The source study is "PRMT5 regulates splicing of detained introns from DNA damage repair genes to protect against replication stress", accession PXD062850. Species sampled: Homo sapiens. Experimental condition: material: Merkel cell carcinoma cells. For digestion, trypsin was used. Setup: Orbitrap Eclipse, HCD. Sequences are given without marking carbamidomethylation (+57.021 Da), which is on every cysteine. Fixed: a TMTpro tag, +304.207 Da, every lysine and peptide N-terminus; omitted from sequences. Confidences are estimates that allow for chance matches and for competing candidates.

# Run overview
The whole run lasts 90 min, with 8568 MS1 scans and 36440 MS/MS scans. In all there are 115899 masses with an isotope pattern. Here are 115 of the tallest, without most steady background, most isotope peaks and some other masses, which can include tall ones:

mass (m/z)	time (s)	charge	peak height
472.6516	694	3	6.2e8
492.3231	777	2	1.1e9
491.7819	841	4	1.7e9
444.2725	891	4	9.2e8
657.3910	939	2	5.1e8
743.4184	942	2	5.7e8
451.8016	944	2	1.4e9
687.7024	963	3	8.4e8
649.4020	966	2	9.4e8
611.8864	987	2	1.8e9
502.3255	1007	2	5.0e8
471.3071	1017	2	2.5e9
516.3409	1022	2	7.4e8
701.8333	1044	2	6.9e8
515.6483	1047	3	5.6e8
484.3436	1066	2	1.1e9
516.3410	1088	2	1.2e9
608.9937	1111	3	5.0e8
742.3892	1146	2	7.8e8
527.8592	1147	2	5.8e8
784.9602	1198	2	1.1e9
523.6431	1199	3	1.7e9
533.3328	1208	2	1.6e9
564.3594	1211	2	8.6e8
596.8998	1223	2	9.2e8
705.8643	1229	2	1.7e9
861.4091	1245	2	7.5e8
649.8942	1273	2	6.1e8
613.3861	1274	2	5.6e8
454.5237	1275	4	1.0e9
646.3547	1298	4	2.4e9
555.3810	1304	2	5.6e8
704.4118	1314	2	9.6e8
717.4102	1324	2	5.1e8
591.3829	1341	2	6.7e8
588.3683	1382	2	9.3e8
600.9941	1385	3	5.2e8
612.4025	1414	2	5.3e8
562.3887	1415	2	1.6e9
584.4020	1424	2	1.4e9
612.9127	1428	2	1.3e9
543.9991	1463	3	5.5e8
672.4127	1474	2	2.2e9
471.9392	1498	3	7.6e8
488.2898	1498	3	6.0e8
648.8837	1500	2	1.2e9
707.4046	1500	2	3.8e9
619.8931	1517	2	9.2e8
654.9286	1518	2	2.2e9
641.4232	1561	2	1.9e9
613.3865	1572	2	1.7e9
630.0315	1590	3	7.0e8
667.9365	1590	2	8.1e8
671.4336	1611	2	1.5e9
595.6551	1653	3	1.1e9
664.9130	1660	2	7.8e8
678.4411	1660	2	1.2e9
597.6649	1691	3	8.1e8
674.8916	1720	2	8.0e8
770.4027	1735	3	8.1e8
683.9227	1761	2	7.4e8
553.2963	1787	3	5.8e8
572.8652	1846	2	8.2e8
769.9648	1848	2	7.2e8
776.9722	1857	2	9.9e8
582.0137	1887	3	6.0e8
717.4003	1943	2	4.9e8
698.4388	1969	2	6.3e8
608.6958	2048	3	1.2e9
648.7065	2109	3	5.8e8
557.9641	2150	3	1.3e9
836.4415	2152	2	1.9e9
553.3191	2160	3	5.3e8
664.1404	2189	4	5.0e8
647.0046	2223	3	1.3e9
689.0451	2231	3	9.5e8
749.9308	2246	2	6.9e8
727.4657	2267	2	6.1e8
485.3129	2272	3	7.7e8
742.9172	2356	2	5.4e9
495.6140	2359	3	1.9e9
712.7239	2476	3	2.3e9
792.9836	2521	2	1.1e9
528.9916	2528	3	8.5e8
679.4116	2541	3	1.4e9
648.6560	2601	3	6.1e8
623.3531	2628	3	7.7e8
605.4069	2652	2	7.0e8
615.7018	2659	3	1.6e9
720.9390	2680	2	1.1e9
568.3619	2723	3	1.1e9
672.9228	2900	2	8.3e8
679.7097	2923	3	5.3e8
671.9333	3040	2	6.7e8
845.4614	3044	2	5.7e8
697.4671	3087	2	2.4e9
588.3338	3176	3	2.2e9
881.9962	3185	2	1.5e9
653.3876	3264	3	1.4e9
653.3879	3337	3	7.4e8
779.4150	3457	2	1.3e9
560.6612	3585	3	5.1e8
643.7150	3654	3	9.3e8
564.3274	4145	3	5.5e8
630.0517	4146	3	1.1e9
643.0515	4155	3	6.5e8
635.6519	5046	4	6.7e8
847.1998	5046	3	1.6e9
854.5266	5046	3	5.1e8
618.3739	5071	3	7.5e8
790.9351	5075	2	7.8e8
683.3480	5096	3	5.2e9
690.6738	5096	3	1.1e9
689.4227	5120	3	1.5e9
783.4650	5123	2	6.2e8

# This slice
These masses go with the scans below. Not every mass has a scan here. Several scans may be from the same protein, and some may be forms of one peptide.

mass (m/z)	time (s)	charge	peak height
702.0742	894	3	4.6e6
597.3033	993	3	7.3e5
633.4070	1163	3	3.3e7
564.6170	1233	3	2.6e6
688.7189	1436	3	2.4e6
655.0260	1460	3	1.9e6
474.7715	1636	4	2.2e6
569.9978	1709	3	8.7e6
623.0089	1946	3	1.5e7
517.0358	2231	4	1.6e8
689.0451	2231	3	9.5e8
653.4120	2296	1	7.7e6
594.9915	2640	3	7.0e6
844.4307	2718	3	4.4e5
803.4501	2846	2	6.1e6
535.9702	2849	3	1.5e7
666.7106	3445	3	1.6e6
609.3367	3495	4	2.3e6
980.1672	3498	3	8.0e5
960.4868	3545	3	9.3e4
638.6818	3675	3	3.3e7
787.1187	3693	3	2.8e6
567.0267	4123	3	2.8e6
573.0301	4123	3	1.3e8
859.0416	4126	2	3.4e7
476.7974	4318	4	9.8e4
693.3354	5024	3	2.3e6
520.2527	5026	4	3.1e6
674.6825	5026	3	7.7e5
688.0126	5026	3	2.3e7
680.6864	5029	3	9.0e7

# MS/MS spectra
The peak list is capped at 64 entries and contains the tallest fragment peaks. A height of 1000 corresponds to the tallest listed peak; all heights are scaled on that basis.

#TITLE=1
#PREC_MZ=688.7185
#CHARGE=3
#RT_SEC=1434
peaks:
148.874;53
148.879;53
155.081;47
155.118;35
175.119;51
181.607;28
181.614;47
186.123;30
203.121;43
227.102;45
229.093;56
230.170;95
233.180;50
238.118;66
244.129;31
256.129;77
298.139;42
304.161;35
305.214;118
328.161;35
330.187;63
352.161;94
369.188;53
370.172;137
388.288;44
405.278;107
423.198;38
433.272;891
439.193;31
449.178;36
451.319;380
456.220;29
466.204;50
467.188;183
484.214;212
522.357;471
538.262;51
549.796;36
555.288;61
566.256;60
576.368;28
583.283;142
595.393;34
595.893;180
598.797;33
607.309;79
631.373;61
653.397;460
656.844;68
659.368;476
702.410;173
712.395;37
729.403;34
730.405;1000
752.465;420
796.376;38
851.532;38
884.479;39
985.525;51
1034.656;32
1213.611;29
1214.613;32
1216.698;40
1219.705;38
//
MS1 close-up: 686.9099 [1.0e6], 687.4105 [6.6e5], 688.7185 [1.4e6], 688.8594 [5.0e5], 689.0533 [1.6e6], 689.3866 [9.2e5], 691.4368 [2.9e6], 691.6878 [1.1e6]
Rank 1: QPEAPGTNNVVMAK
Posterior probability: 0.99
Fragment ions: b(4) at 730.41; b(1) at 433.27; b(3) at 659.37; y(2) at 522.36; y(3) at 653.40; y(4) at 752.47; y(1) at 451.32; internal PGTNN at 484.21; a(4) at 702.41; internal PGTNNV at 583.28; internal PGTN at 370.17; cleaved tag at 305.21; a(1) at 405.28; internal PGT at 256.13; internal PGT-H2O at 238.12; internal VVM at 330.19; a(3) at 631.37; internal NN at 229.09; b(7) at 985.53; internal PG at 155.08; internal PE at 227.10; internal PEA at 298.14; b(6) at 884.48; y(5) at 851.53; b(4)-H2O at 712.40; internal NNV at 328.16; b(9)+i at 1214.61; b(9) at 1213.61

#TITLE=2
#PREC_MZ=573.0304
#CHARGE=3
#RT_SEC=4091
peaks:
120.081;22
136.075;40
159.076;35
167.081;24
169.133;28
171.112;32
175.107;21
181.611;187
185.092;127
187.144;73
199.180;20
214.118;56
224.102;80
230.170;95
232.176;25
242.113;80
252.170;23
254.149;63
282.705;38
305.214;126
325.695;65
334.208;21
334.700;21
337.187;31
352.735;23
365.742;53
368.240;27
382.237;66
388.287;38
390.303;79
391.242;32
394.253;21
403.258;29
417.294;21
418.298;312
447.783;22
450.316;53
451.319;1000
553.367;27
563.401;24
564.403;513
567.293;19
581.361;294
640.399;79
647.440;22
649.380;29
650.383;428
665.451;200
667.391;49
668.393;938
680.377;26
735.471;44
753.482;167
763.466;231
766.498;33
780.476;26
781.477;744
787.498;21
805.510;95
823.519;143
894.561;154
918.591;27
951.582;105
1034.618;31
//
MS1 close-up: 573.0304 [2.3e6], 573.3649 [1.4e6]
Rank 1: LYSILGTTLK
Posterior probability: 0.99
Fragment ions: y(1) at 451.32; b(3) at 668.39; b(4) at 781.48; y(2) at 564.40; b(3)-H2O at 650.38; b(1) at 418.30; b(2) at 581.36; b(4)-H2O at 763.47; y(3) at 665.45; a(4) at 753.48; b(5) at 894.56; y(5) at 823.52; cleaved tag at 305.21; b(6) at 951.58; y(5)-H2O at 805.51; a(1) at 390.30; a(3) at 640.40; imm. Y at 136.08; y(2)^2 at 282.71; internal GT at 159.08; y(4) at 766.50; internal LG at 171.11; b(7)-H2O at 1034.62; y(5)-H2O^2 at 403.26; a(2) at 553.37; y(6)-H2O at 918.59; y(3)-H2O at 647.44

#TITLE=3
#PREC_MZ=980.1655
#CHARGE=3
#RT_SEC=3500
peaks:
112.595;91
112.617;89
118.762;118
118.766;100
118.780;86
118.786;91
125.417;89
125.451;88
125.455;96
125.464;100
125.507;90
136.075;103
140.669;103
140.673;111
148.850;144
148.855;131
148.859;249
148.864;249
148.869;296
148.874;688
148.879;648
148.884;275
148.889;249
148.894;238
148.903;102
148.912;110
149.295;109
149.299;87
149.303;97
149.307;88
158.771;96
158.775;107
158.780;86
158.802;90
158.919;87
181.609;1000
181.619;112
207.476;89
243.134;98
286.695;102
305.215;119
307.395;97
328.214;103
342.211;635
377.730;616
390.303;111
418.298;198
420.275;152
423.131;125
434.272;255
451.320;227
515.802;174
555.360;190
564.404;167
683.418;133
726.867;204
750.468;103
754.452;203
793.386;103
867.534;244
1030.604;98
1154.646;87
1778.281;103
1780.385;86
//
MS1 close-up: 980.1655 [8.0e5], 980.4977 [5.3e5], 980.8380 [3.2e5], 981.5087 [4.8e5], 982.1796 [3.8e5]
Rank 1: IHQALYCFDYDLEESGEIK
Posterior probability: 0.99
Fragment ions: b(3)^2 at 342.21; b(4)^2 at 377.73; b(5)^2 at 434.27; b(5) at 867.53; y(1) at 451.32; b(9)^2 at 726.87; b(4) at 754.45; b(1) at 418.30; b(2) at 555.36; b(6)^2 at 515.80; y(2) at 564.40; b(3) at 683.42; internal CFD at 423.13; cleaved tag at 305.22; a(1) at 390.30; y(4) at 750.47; imm. Y at 136.08; b(6) at 1030.60

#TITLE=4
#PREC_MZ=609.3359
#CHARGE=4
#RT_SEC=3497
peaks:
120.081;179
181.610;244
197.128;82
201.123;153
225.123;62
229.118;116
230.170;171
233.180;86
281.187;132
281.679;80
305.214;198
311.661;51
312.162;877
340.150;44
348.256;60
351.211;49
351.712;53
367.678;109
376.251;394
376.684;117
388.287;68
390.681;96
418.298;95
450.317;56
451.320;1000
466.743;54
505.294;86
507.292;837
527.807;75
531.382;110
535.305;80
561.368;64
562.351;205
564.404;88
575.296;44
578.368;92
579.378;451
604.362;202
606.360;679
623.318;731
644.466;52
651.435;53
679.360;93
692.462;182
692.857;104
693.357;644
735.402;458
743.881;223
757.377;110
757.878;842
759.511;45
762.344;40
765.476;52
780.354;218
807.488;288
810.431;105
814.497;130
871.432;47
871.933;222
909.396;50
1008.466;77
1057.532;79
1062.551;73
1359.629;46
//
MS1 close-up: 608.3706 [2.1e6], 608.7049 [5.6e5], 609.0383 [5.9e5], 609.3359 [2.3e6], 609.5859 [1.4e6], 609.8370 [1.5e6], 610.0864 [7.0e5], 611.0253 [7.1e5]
Rank 1: not identified

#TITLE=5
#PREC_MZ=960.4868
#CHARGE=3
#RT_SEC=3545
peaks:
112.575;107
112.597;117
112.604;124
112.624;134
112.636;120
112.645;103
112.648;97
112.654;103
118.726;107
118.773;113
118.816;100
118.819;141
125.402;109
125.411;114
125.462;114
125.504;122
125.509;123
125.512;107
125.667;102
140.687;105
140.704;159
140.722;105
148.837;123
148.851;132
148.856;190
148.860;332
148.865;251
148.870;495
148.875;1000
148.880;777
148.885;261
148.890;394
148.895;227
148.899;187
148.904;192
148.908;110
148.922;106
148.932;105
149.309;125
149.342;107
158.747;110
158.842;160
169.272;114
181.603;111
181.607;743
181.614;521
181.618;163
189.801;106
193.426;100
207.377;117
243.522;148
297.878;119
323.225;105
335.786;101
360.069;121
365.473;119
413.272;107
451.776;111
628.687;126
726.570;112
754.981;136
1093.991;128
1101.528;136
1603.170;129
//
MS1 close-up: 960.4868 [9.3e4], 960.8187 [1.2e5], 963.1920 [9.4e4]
Rank 1: none found

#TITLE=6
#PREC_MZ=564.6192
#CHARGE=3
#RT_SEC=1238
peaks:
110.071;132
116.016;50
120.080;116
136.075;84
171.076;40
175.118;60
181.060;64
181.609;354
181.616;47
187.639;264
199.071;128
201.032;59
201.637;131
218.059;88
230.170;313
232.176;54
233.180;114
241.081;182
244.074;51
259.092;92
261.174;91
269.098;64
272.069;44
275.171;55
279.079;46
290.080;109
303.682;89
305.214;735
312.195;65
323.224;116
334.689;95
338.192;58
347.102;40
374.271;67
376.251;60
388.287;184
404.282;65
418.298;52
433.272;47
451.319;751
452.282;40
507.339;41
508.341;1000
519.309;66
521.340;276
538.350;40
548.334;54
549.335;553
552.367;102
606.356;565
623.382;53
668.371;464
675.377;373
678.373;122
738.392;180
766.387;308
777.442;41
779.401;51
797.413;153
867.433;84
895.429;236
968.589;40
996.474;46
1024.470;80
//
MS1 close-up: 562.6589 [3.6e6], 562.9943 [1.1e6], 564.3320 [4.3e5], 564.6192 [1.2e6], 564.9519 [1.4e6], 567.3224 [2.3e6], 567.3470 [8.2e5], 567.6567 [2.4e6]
Rank 1: PFGCEECGK
Posterior probability: 0.90
Fragment ions: y(2) at 508.34; y(1) at 451.32; cleaved tag at 305.21; b(3) at 606.36; b(2) at 549.34; y(3) at 668.37; b(4) at 766.39; a(2) at 521.34; b(5) at 895.43; internal EE-H2O at 241.08; a(4) at 738.39; y(4) at 797.41; imm. F at 120.08; internal CE at 290.08; y(3)^2 at 334.69; internal EE at 259.09; internal GC at 218.06; a(5) at 867.43; b(6) at 1024.47; a(1) at 374.27; y(4)-H2O at 779.40; a(6) at 996.47; internal CE-H2O at 272.07; internal GCE at 347.10

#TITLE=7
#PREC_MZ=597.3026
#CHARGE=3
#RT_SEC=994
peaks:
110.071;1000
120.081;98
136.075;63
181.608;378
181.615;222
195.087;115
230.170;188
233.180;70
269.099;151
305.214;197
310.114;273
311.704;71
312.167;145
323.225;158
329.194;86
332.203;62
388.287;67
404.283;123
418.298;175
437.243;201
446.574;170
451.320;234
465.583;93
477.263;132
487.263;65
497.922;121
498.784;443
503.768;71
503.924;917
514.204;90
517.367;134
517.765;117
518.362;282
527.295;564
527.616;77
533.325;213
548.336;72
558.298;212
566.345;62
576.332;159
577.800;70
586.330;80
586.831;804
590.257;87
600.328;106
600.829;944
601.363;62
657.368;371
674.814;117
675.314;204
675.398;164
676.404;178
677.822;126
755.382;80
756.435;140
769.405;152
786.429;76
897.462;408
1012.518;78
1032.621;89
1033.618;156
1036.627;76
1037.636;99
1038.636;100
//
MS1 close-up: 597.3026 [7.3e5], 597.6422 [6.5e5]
Rank 1: none found

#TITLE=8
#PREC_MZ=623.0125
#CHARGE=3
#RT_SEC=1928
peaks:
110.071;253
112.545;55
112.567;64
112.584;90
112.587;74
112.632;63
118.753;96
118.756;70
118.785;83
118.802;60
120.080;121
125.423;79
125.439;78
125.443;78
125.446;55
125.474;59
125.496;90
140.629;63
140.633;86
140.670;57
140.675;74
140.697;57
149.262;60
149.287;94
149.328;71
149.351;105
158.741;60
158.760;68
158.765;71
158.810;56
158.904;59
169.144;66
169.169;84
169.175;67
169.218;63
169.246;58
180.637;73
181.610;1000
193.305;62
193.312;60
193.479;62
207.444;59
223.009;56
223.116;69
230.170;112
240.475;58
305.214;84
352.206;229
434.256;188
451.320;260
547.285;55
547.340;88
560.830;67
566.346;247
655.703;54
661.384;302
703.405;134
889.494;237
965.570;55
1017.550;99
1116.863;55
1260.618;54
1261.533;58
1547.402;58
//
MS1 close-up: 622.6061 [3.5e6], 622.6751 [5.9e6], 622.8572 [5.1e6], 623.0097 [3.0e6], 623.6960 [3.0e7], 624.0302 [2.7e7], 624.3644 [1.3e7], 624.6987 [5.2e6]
Rank 1: ELNLDQFHDK
Posterior probability: 0.99
Fragment ions: b(3) at 661.38; y(1) at 451.32; imm. H at 110.07; y(2) at 566.35; b(5) at 889.49; y(3)^2 at 352.21; b(1) at 434.26; y(3) at 703.41; imm. F at 120.08; b(6) at 1017.55; b(2) at 547.34; cleaved tag at 305.21; y(6)^2 at 547.29

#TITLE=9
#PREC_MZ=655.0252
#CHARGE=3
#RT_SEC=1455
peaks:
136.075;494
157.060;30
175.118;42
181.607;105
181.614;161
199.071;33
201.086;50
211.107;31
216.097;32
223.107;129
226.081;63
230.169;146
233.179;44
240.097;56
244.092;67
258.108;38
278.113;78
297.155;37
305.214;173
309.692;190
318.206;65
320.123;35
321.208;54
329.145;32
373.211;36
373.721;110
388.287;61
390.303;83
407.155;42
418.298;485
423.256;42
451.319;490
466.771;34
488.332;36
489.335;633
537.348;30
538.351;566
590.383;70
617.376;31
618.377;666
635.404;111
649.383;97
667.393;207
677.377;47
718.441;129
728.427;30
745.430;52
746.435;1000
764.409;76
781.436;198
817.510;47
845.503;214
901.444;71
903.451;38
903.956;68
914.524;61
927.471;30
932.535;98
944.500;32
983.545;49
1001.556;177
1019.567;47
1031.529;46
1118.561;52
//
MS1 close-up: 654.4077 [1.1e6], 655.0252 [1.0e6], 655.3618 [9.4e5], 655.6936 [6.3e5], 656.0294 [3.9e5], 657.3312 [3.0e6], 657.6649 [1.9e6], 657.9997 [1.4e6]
Rank 1: LAEQVSSYNESK
Posterior probability: 0.99
Fragment ions: b(4) at 746.44; b(3) at 618.38; b(2) at 489.34; y(2) at 538.35; imm. Y at 136.08; y(1) at 451.32; b(1) at 418.30; b(5) at 845.50; y(3) at 667.39; y(4) at 781.44; b(7)-H2O at 1001.56; cleaved tag at 305.21; a(4) at 718.44; b(6) at 932.54; y(3)-H2O at 649.38; a(1) at 390.30; internal YN at 278.11; y(4)-NH3 at 764.41; a(3) at 590.38; internal NE at 244.09; internal NE-H2O at 226.08; b(6)-H2O at 914.52; internal EQ-H2O at 240.10; y(7) at 1118.56; internal AE at 201.09; b(7) at 1019.57; a(5) at 817.51; y(6) at 1031.53; internal YNE at 407.16; internal EQ at 258.11; internal AEQ at 329.15; internal NE-CO at 216.10; y(5) at 944.50; y(5)-NH3 at 927.47; b(4)-H2O at 728.43

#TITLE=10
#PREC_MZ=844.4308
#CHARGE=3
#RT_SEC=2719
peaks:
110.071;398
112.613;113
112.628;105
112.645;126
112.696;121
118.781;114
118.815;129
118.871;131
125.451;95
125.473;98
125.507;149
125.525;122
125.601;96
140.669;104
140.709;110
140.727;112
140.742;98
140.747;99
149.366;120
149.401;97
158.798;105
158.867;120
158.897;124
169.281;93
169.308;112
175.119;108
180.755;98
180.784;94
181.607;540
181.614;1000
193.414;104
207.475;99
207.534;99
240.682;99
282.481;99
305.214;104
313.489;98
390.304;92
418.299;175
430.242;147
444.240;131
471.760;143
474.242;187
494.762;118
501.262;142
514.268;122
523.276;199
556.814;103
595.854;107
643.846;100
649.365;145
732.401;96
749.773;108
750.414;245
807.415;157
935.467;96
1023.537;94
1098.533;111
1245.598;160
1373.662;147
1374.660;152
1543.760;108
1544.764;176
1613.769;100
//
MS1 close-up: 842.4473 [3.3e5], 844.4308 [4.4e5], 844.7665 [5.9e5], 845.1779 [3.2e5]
Rank 1: LACTHTGIQFYQFSVGNQR
Posterior probability: 0.99
Fragment ions: imm. H at 110.07; b(4) at 750.41; b(7)^2 at 523.28; y(4) at 474.24; y(13)+i at 1544.76; b(1) at 418.30; y(10) at 1245.60; y(7) at 807.42; y(11)+i at 1374.66; y(11) at 1373.66; b(3) at 649.37; b(5)^2 at 444.24; b(7)-H2O^2 at 514.27; b(6)^2 at 494.76; y(9) at 1098.53; y(1) at 175.12; y(13) at 1543.76; cleaved tag at 305.21; b(9)^2 at 643.85; b(4)-H2O at 732.40; y(8) at 935.47; a(1) at 390.30

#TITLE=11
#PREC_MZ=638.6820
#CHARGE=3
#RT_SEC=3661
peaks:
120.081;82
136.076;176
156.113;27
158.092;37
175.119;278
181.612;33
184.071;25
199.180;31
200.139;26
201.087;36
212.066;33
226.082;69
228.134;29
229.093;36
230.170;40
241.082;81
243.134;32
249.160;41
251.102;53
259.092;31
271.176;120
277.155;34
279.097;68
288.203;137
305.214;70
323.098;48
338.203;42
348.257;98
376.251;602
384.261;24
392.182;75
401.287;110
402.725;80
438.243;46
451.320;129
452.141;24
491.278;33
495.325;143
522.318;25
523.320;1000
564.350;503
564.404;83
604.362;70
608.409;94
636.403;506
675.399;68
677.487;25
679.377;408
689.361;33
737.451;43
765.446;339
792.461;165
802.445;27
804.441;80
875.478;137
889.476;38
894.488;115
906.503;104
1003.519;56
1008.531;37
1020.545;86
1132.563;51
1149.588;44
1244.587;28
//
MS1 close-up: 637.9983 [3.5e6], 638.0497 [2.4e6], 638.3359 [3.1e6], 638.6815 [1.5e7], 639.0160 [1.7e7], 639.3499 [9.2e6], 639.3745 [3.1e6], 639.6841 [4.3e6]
Rank 1: AFLEENNLDYIIR
Posterior probability: 0.99
Fragment ions: b(2) at 523.32; b(1) at 376.25; b(3) at 636.40; y(4) at 564.35; y(5) at 679.38; b(4) at 765.45; y(1) at 175.12; imm. Y at 136.08; y(6) at 792.46; a(2) at 495.33; y(2) at 288.20; y(2)-NH3 at 271.18; b(5) at 894.49; y(3) at 401.29; y(7) at 906.50; a(1) at 348.26; a(3) at 608.41; y(8) at 1020.55; imm. F at 120.08; internal EE-H2O at 241.08; internal LDY at 392.18; cleaved tag at 305.21; internal DY at 279.10; y(8)-NH3 at 1003.52; internal DY-CO at 251.10; y(9)-NH3 at 1132.56; y(9) at 1149.59; a(4) at 737.45; internal YI-CO at 249.16; y(7)-NH3 at 889.48; y(1)-NH3 at 158.09; b(6) at 1008.53; internal NN at 229.09; internal YI at 277.16; internal LE at 243.13; internal EE at 259.09; internal NL at 228.13; internal NL-CO at 200.14; y(3)-NH3 at 384.26

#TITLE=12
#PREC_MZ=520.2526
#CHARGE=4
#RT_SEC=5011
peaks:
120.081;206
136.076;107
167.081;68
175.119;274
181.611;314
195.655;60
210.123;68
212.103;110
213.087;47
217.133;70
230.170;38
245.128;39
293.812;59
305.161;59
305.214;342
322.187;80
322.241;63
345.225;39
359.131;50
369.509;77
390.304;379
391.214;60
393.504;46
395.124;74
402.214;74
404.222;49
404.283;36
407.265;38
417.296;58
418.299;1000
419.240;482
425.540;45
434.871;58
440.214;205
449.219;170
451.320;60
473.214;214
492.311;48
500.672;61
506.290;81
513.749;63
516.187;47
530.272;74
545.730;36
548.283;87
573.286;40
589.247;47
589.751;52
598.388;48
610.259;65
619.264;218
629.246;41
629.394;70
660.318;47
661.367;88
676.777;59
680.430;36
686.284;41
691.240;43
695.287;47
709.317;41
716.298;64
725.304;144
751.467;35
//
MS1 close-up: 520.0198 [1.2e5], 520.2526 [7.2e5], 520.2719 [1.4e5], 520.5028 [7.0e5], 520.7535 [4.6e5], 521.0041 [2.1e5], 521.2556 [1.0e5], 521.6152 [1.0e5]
Rank 1: IPNPDFFEDLEPFR, carrying a calcium ion in place of two protons (+37.947 Da) at an undetermined site
Posterior probability: 0.90
Fragment ions: b(1) at 418.30; y(3) at 419.24; a(1) at 390.30; cleaved tag at 305.21; y(1) at 175.12; y(9)^2 at 619.26; imm. F at 120.08; y(11)^2 at 725.30; internal PN at 212.10; y(5) at 661.37; y(4) at 548.28; y(2) at 322.19; y(3)-NH3 at 402.21; y(4)-H2O at 530.27; b(3) at 629.39; internal PF-CO at 217.13; y(3)^2 at 210.12; y(9)-H2O^2 at 610.26; y(11)-H2O^2 at 716.30; y(10)^2 at 676.78; y(2)-NH3 at 305.16; internal PD at 213.09; internal PF at 245.13; y(8)^2 at 545.73

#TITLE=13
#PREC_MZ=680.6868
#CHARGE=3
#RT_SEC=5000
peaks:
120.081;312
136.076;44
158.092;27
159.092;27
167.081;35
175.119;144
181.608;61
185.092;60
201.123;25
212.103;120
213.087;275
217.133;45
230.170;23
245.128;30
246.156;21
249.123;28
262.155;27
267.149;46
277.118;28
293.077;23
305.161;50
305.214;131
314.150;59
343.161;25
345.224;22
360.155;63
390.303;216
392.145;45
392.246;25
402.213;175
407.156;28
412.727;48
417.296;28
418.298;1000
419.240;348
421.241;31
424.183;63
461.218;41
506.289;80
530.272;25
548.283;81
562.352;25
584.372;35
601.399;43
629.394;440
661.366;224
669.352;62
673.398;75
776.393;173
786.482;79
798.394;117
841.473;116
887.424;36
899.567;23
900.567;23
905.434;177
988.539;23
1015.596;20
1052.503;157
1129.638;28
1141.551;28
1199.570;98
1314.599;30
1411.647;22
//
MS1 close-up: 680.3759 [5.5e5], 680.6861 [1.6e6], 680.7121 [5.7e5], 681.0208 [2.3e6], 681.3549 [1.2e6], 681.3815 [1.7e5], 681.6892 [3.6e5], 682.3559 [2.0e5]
Relative to scan 12, the neutral mass is about 37.94 Da lighter. Shared peaks include that scan's b(1), b(3), y(1), y(3), y(4) and y(5).
Rank 1: IPNPDFFEDLEPFR
Posterior probability: 0.99
Fragment ions: b(1) at 418.30; b(3) at 629.39; y(3) at 419.24; imm. F at 120.08; internal PD at 213.09; y(5) at 661.37; a(1) at 390.30; y(7) at 905.43; y(3)-NH3 at 402.21; y(6) at 776.39; y(8) at 1052.50; y(1) at 175.12; cleaved tag at 305.21; internal PN at 212.10; b(5) at 841.47; y(9) at 1199.57; y(4) at 548.28; internal FFE at 424.18; internal PDF at 360.16; internal PD-CO at 185.09; y(2)-NH3 at 305.16; internal FED at 392.15; internal PF-CO at 217.13; a(3) at 601.40; y(7)-H2O at 887.42; internal PF at 245.13; y(10) at 1314.60; internal FE at 277.12; internal FE-CO at 249.12; y(1)-NH3 at 158.09; y(4)-H2O at 530.27; b(6) at 988.54; y(11) at 1411.65

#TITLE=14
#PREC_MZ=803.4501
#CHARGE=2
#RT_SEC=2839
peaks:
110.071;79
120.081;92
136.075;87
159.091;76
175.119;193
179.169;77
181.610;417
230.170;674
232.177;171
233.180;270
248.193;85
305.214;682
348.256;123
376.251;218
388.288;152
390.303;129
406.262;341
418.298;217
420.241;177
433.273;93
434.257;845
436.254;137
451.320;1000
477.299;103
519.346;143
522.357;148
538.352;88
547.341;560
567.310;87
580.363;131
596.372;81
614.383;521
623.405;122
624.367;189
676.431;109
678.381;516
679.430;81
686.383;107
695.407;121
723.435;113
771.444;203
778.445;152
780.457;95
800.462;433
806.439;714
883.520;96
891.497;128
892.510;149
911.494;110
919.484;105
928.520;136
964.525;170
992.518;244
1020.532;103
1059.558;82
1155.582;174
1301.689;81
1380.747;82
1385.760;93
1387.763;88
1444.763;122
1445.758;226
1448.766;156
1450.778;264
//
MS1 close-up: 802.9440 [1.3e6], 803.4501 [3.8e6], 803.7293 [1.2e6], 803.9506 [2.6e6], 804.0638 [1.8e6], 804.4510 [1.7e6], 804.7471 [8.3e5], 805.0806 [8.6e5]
Rank 1: ELMQWYK
Posterior probability: 0.99
Fragment ions: y(1) at 451.32; b(1) at 434.26; b(4) at 806.44; cleaved tag at 305.21; b(2) at 547.34; y(2) at 614.38; b(3) at 678.38; y(3) at 800.46; a(1) at 406.26; b(5) at 992.52; b(6) at 1155.58; a(5) at 964.53; a(4) at 778.45; a(2) at 519.35; y(4) at 928.52; y(4)-NH3 at 911.49; imm. Y at 136.08; y(5) at 1059.56; y(2)-H2O at 596.37; imm. W at 159.09
Likely co-fragmented peptide: TAFVGFVEK (2+), giving b(2) at 477.30; y(2) at 580.36; b(3) at 624.37; y(3) at 679.43; b(4) at 723.44; b(5) at 780.46; y(5) at 883.52

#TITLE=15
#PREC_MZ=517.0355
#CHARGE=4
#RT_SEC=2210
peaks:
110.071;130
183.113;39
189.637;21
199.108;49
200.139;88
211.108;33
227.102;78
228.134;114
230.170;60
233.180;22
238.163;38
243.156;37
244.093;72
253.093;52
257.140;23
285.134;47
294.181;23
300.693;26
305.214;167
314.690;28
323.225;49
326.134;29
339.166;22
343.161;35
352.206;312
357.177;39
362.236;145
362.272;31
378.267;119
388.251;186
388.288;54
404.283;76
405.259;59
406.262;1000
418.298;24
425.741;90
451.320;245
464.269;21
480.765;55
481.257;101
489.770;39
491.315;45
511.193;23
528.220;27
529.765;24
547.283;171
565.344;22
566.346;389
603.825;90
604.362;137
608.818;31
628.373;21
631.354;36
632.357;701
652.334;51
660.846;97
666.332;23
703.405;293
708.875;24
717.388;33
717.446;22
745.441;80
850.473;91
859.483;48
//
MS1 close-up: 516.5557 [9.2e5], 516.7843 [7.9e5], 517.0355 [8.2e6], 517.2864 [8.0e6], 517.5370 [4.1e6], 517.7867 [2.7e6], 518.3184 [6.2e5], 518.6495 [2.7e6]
Relative to scan 8, the neutral mass is about 198.10 Da heavier. Shared peaks include scan 8's y(1), y(2), y(3), y(3)^2 and y(6)^2. Moved by the same mass: that scan's b(1) to 632.36 (b(3) here), b(2) to 745.44 (b(4) here), b(3) to 859.48 (b(5) here).
Rank 1: TPELNLDQFHDK
Posterior probability: 0.99
Fragment ions: b(1) at 406.26; b(3) at 632.36; y(2) at 566.35; y(3)^2 at 352.21; y(3) at 703.41; y(1) at 451.32; y(6)^2 at 547.28; cleaved tag at 305.21; a(3) at 604.36; imm. H at 110.07; a(1) at 378.27; internal LN at 228.13; y(5)-NH3^2 at 481.26; y(8)^2 at 660.85; y(4) at 850.47; y(4)^2 at 425.74; y(7)^2 at 603.83; internal LN-CO at 200.14; b(4) at 745.44; internal PE at 227.10; internal DQ at 244.09; y(5)-H2O^2 at 480.77; internal HD at 253.09; y(8)-NH3^2 at 652.33; internal PE-CO at 199.11; b(5) at 859.48; internal FH at 285.13; y(5)^2 at 489.77; internal ELN at 357.18; internal NLD at 343.16; y(9)^2 at 717.39; internal DQFH at 528.22; y(9)-NH3^2 at 708.88; internal FH-CO at 257.14; a(4) at 717.45; internal ELN-H2O at 339.17

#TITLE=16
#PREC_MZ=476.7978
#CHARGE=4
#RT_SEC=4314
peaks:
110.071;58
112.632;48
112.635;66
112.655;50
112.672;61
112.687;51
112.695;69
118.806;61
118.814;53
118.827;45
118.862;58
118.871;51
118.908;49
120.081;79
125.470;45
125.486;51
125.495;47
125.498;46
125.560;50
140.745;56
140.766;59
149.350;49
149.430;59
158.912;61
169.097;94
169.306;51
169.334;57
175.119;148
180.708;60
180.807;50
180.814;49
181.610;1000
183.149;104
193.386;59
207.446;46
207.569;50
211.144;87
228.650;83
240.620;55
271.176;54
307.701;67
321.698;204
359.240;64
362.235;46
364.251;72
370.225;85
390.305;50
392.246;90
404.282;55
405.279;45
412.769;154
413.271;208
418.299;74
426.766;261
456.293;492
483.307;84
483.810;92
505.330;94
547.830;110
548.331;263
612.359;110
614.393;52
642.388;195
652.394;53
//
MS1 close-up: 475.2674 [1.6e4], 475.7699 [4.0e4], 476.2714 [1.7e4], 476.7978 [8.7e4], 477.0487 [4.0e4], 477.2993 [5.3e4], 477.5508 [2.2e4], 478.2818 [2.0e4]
Rank 1: LSHPLLEQLLPALR
Posterior probability: 0.99
Fragment ions: y(4) at 456.29; b(5)^2 at 426.77; b(3)^2 at 321.70; b(3) at 642.39; y(1) at 175.12; b(7)^2 at 547.83; b(2) at 505.33; b(6)^2+i at 483.81; b(4)^2 at 370.23; b(6)^2 at 483.31; y(4)^2 at 228.65; b(1) at 418.30; y(3) at 359.24; imm. H at 110.07; y(2)-NH3 at 271.18; a(3) at 614.39; a(1) at 390.31

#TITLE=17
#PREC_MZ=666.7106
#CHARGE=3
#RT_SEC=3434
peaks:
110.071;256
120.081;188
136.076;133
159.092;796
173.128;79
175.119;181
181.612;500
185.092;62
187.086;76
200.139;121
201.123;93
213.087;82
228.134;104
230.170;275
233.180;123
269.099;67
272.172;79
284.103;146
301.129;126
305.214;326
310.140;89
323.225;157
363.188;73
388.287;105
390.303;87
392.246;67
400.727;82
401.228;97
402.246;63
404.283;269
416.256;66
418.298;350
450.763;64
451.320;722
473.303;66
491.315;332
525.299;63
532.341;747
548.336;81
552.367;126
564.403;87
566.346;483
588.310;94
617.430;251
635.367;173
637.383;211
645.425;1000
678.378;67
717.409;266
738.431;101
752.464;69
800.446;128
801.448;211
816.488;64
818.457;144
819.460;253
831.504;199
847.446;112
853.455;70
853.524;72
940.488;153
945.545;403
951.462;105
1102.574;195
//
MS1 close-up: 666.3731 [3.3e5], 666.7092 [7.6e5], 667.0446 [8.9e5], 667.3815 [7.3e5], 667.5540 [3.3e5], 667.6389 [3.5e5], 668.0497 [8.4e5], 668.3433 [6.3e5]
Rank 1: LNIWNISDTADK
Posterior probability: 0.99
Fragment ions: b(3) at 645.43; imm. W at 159.09; b(2) at 532.34; y(1) at 451.32; y(2) at 566.35; b(5) at 945.55; b(1) at 418.30; cleaved tag at 305.21; a(3) at 617.43; y(3) at 637.38; b(4) at 831.50; y(6) at 940.49; internal WN at 301.13; internal NI-CO at 200.14; internal NI at 228.13; y(4) at 738.43; internal IS at 201.12; a(1) at 390.30; y(2)-H2O at 548.34; internal IS-CO at 173.13; y(5) at 853.46

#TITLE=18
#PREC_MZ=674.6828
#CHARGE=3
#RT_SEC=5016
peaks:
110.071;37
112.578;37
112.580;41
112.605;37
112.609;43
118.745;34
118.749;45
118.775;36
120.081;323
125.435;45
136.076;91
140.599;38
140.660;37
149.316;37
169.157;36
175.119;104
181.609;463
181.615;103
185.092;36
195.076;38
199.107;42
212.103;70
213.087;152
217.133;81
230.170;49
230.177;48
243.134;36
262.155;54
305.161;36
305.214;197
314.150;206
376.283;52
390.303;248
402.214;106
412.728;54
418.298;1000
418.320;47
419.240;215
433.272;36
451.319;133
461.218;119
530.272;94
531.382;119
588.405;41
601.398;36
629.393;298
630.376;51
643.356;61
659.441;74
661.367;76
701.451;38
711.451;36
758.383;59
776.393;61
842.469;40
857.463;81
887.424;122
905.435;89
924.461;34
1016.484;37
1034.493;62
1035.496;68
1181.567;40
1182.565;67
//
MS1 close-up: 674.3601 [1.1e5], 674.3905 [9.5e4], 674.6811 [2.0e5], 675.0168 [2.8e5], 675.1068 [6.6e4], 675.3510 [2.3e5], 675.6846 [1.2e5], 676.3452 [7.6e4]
Rank 1: not identified

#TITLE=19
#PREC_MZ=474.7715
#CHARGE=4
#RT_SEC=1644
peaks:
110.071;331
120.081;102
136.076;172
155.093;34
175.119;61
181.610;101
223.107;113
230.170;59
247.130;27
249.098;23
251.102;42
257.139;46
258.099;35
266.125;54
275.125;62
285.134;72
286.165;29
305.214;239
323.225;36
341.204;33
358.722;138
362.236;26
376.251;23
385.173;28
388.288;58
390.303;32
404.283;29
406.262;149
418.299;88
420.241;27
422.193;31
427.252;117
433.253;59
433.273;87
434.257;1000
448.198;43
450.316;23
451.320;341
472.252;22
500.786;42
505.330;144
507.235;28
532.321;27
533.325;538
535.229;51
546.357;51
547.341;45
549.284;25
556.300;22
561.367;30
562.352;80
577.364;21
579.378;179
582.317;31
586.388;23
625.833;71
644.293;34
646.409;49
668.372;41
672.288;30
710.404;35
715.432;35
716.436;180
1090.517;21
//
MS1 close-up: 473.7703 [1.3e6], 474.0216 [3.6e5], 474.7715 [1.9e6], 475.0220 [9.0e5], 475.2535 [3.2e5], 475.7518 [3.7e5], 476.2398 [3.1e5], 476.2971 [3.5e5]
Rank 1: EVLSYFHHQK
Posterior probability: 0.99
Fragment ions: b(1) at 434.26; b(2) at 533.33; y(1) at 451.32; imm. H at 110.07; cleaved tag at 305.21; y(3) at 716.44; y(2) at 579.38; imm. Y at 136.08; a(1) at 406.26; a(2) at 505.33; y(3)^2 at 358.72; y(4)^2 at 427.25; internal SY-CO at 223.11; imm. F at 120.08; y(2)-NH3 at 562.35; internal FH at 285.13; y(7)^2 at 625.83; internal HH at 275.13; internal HQ at 266.13; internal SYFH at 535.23; b(3) at 646.41; internal FH-CO at 257.14; internal YFH at 448.20; internal SY at 251.10; y(5)^2 at 500.79; b(4)-H2O at 715.43; y(6)^2 at 582.32; internal FHH at 422.19; y(2)-H2O at 561.37; internal HH-CO at 247.13

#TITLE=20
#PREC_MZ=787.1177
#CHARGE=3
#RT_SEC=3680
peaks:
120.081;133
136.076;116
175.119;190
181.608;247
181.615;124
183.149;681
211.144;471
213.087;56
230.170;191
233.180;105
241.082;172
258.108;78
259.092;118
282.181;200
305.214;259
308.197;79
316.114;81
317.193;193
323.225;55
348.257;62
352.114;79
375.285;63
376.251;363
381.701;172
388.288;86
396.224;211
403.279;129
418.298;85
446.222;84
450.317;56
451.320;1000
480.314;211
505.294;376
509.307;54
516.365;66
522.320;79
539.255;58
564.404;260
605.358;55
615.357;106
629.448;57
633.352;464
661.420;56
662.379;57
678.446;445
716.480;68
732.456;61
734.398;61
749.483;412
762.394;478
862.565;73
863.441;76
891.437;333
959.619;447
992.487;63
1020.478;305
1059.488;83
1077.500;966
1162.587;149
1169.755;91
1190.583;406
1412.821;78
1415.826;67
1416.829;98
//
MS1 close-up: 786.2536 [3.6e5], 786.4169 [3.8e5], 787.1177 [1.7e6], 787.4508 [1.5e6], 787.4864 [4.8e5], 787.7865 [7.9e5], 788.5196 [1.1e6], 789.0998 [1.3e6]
Rank 1: AEQEEEGLPLPLANIK
Posterior probability: 0.99
Fragment ions: y(1) at 451.32; b(7) at 1077.50; internal LP-CO at 183.15; b(4) at 762.39; internal LP at 211.14; b(3) at 633.35; y(6) at 959.62; y(3) at 678.45; y(4) at 749.48; b(8) at 1190.58; b(2) at 505.29; b(1) at 376.25; b(5) at 891.44; b(6) at 1020.48; y(2) at 564.40; cleaved tag at 305.21; internal PLAN at 396.22; y(6)^2 at 480.31; internal PLA at 282.18; internal EE-H2O at 241.08; a(8) at 1162.59; internal EE at 259.09; y(8) at 1169.76; b(7)-H2O at 1059.49; internal EEG at 316.11; internal PLP at 308.20; internal EQ at 258.11; a(5) at 863.44; y(5) at 862.57; a(6) at 992.49; a(1) at 348.26; y(4)-NH3 at 732.46; a(4) at 734.40; y(3)-NH3 at 661.42; a(3) at 605.36; internal PLANI at 509.31

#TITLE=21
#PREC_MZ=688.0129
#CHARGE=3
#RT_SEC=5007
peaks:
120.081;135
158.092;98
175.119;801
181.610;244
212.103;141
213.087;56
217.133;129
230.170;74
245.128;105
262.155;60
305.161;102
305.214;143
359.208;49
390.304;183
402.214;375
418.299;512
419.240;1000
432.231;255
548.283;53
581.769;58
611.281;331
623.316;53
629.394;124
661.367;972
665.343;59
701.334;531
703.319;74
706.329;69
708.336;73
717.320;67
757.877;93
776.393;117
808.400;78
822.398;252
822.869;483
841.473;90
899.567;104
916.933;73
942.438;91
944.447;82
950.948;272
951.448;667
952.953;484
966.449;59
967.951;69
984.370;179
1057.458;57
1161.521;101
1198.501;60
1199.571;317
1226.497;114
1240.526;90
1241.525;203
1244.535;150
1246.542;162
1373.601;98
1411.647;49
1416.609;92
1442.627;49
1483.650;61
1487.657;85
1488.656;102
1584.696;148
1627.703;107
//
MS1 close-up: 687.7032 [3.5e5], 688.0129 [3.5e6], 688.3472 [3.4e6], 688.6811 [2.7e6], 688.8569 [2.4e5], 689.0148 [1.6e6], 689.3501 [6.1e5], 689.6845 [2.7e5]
Relative to scan 13, the neutral mass is about 21.98 Da heavier. Shared peaks include that scan's b(1), b(3), y(1), y(3), y(4), y(5), y(6) and y(9).
Rank 1: IPNPDFFEDLEPFR with a sodium ion in place of a proton (+21.982 Da) (unlocalised)
Posterior probability: 0.90
Fragment ions: y(3) at 419.24; y(5) at 661.37; y(1) at 175.12; b(1) at 418.30; y(13)^2 at 822.87; y(3)-NH3 at 402.21; y(9) at 1199.57; a(1) at 390.30; cleaved tag at 305.21; internal PN at 212.10; imm. F at 120.08; internal PF-CO at 217.13; b(3) at 629.39; y(6) at 776.39; y(13)-NH3 at 1627.70; internal PF at 245.13; y(2)-NH3 at 305.16; y(1)-NH3 at 158.09; y(11)-NH3 at 1416.61; y(11)^2 at 717.32; y(4) at 548.28

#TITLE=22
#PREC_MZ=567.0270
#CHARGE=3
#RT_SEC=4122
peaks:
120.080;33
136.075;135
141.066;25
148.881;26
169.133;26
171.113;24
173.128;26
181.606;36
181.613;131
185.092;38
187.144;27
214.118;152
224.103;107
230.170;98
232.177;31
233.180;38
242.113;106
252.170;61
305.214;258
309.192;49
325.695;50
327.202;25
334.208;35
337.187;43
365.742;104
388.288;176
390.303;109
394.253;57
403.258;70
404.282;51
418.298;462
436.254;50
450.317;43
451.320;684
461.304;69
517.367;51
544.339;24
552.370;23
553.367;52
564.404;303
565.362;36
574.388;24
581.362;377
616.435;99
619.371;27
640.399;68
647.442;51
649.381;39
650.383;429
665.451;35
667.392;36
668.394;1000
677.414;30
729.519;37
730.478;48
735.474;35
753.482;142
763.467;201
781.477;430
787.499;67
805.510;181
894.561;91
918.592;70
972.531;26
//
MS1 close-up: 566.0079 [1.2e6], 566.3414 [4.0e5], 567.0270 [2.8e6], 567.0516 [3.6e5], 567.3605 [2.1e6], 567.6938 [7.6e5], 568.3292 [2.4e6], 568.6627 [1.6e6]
Against scan 2, the neutral mass is about 18.01 Da lighter. Shared peaks include scan 2's b(1), b(2), b(3), b(4), b(5), y(1), y(2) and y(3). Moved by the same mass: that scan's y(5) to 805.51.
Rank 1: LYSILGT(-18.01)TLK
Posterior probability: 0.65
Other candidates: LYSILGTT(-18.01)LK (0.25)
Positional isomers that this scan does not fully resolve.
Fragment ions for the first candidate: b(3) at 668.39; y(1) at 451.32; b(1) at 418.30; b(4) at 781.48; b(3)-H2O at 650.38; b(2) at 581.36; y(2) at 564.40; cleaved tag at 305.21; b(4)-H2O at 763.47; y(5) at 805.51; a(4) at 753.48; imm. Y at 136.08; a(1) at 390.30; internal GT(-18.01)T-H2O at 224.10; internal GT(-18.01)T at 242.11; y(4)-H2O^2 at 365.74; b(5) at 894.56; y(5)^2 at 403.26; y(6) at 918.59; a(3) at 640.40; y(5)-H2O at 787.50; y(5)-H2O^2 at 394.25; a(2) at 553.37; y(3)-H2O at 647.44; y(4)-H2O at 730.48; internal T(-18.01)T at 185.09; y(3) at 665.45; internal GT(-18.01) at 141.07; internal LG at 171.11

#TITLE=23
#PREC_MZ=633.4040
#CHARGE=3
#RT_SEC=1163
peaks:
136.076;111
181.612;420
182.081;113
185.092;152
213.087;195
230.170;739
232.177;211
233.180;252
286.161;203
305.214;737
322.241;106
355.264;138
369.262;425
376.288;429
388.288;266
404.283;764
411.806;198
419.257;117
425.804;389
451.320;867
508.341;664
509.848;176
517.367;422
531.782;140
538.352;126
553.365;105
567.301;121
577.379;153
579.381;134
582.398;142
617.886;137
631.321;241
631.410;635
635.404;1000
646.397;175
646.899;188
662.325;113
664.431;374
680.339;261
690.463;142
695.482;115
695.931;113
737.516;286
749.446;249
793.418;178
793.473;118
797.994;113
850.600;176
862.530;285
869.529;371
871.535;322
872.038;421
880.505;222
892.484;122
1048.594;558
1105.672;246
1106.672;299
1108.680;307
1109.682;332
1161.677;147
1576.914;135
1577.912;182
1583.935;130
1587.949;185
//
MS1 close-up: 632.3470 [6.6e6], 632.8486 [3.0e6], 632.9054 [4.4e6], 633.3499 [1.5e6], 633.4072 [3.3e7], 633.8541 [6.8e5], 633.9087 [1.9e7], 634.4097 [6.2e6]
Rank 1: KLPASEGVGK
Posterior probability: 0.99
Fragment ions: y(1) at 451.32; cleaved tag at 305.21; y(2) at 508.34; y(8) at 1048.59; b(1)^2 at 369.26; b(2)^2 at 425.80; y(4) at 664.43; b(1) at 737.52; y(6) at 880.51; b(7)^2+i at 646.90; b(4)^2 at 509.85; b(2) at 850.60; b(7)^2 at 646.40; y(9) at 1161.68; b(6)^2 at 617.89; y(5) at 793.47; b(8)^2 at 695.93; b(5)^2 at 553.37
Likely co-fragmented peptide: NCTIVSPDAGGAK (3+), giving y(3) at 579.38; b(3) at 680.34; b(4) at 793.42; b(5) at 892.48

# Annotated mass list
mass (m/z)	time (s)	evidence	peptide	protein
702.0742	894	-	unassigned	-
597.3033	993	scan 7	unassigned	-
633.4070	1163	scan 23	KLPASEGVGK	WDR7
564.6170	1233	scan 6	PFGCEECGK	-
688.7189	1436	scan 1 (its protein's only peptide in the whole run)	QPEAPGTNNVVMAK	CHML (rests on one peptide)
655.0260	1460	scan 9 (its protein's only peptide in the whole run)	LAEQVSSYNESK	GPALPP1 (rests on one peptide)
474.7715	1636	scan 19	EVLSYFHHQK	NCAPG2
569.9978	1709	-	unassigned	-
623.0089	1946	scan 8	ELNLDQFHDK	CANX
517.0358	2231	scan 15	TPELNLDQFHDK	CANX
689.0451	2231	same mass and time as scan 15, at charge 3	TPELNLDQFHDK	CANX
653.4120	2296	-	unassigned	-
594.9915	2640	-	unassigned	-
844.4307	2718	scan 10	LACTHTGIQFYQFSVGNQR	WDR7
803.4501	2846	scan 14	ELMQWYK	PPP5C
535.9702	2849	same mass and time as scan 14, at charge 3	ELMQWYK	PPP5C
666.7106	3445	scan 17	LNIWNISDTADK	WDR7
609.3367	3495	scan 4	unassigned	-
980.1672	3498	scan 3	IHQALYCFDYDLEESGEIK	NCAPG2
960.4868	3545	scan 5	unassigned	-
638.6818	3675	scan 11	AFLEENNLDYIIR	PPP5C
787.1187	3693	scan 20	AEQEEEGLPLPLANIK	ZNF579
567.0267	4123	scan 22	LYSILGT(-18.01)TLK (site uncertain)	WDR1
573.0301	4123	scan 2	LYSILGTTLK	WDR1
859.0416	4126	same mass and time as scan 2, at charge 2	LYSILGTTLK	WDR1
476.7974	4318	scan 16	LSHPLLEQLLPALR	NCAPG2
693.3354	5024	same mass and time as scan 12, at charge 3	IPNPDFFEDLEPFR with a calcium ion in place of two protons (+37.947 Da); the site is not settled	CANX
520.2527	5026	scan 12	IPNPDFFEDLEPFR + a calcium ion in place of two protons (+37.947 Da) (site open)	CANX
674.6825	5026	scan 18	unassigned	-
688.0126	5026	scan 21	IPNPDFFEDLEPFR with a sodium ion in place of a proton (+21.982 Da) (unlocalised)	CANX
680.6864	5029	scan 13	IPNPDFFEDLEPFR	CANX

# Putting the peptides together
- Scans 3, 16 and 19: 3 peptides of Condensin-2 complex subunit G2 (NCAPG2, Q86XI2). These scans cover residues 189-207, 308-317 and 452-465 of its 1143 residues.
- Scans 8, 12, 13, 15 and 21: 3 peptides of Calnexin (CANX, P27824). These scans cover residues 171-182 and 402-415 of its 592 residues.
- Scans 10, 17 and 23: 3 peptides of WD repeat-containing protein 7 (WDR7, Q9Y4E6). These scans cover residues 107-125, 353-364 and 868-877 of its 1490 residues.
- Scans 11 and 14: 2 peptides of Serine/threonine-protein phosphatase 5 (PPP5C, P53041). These scans cover residues 193-199 and 413-425 of its 499 residues.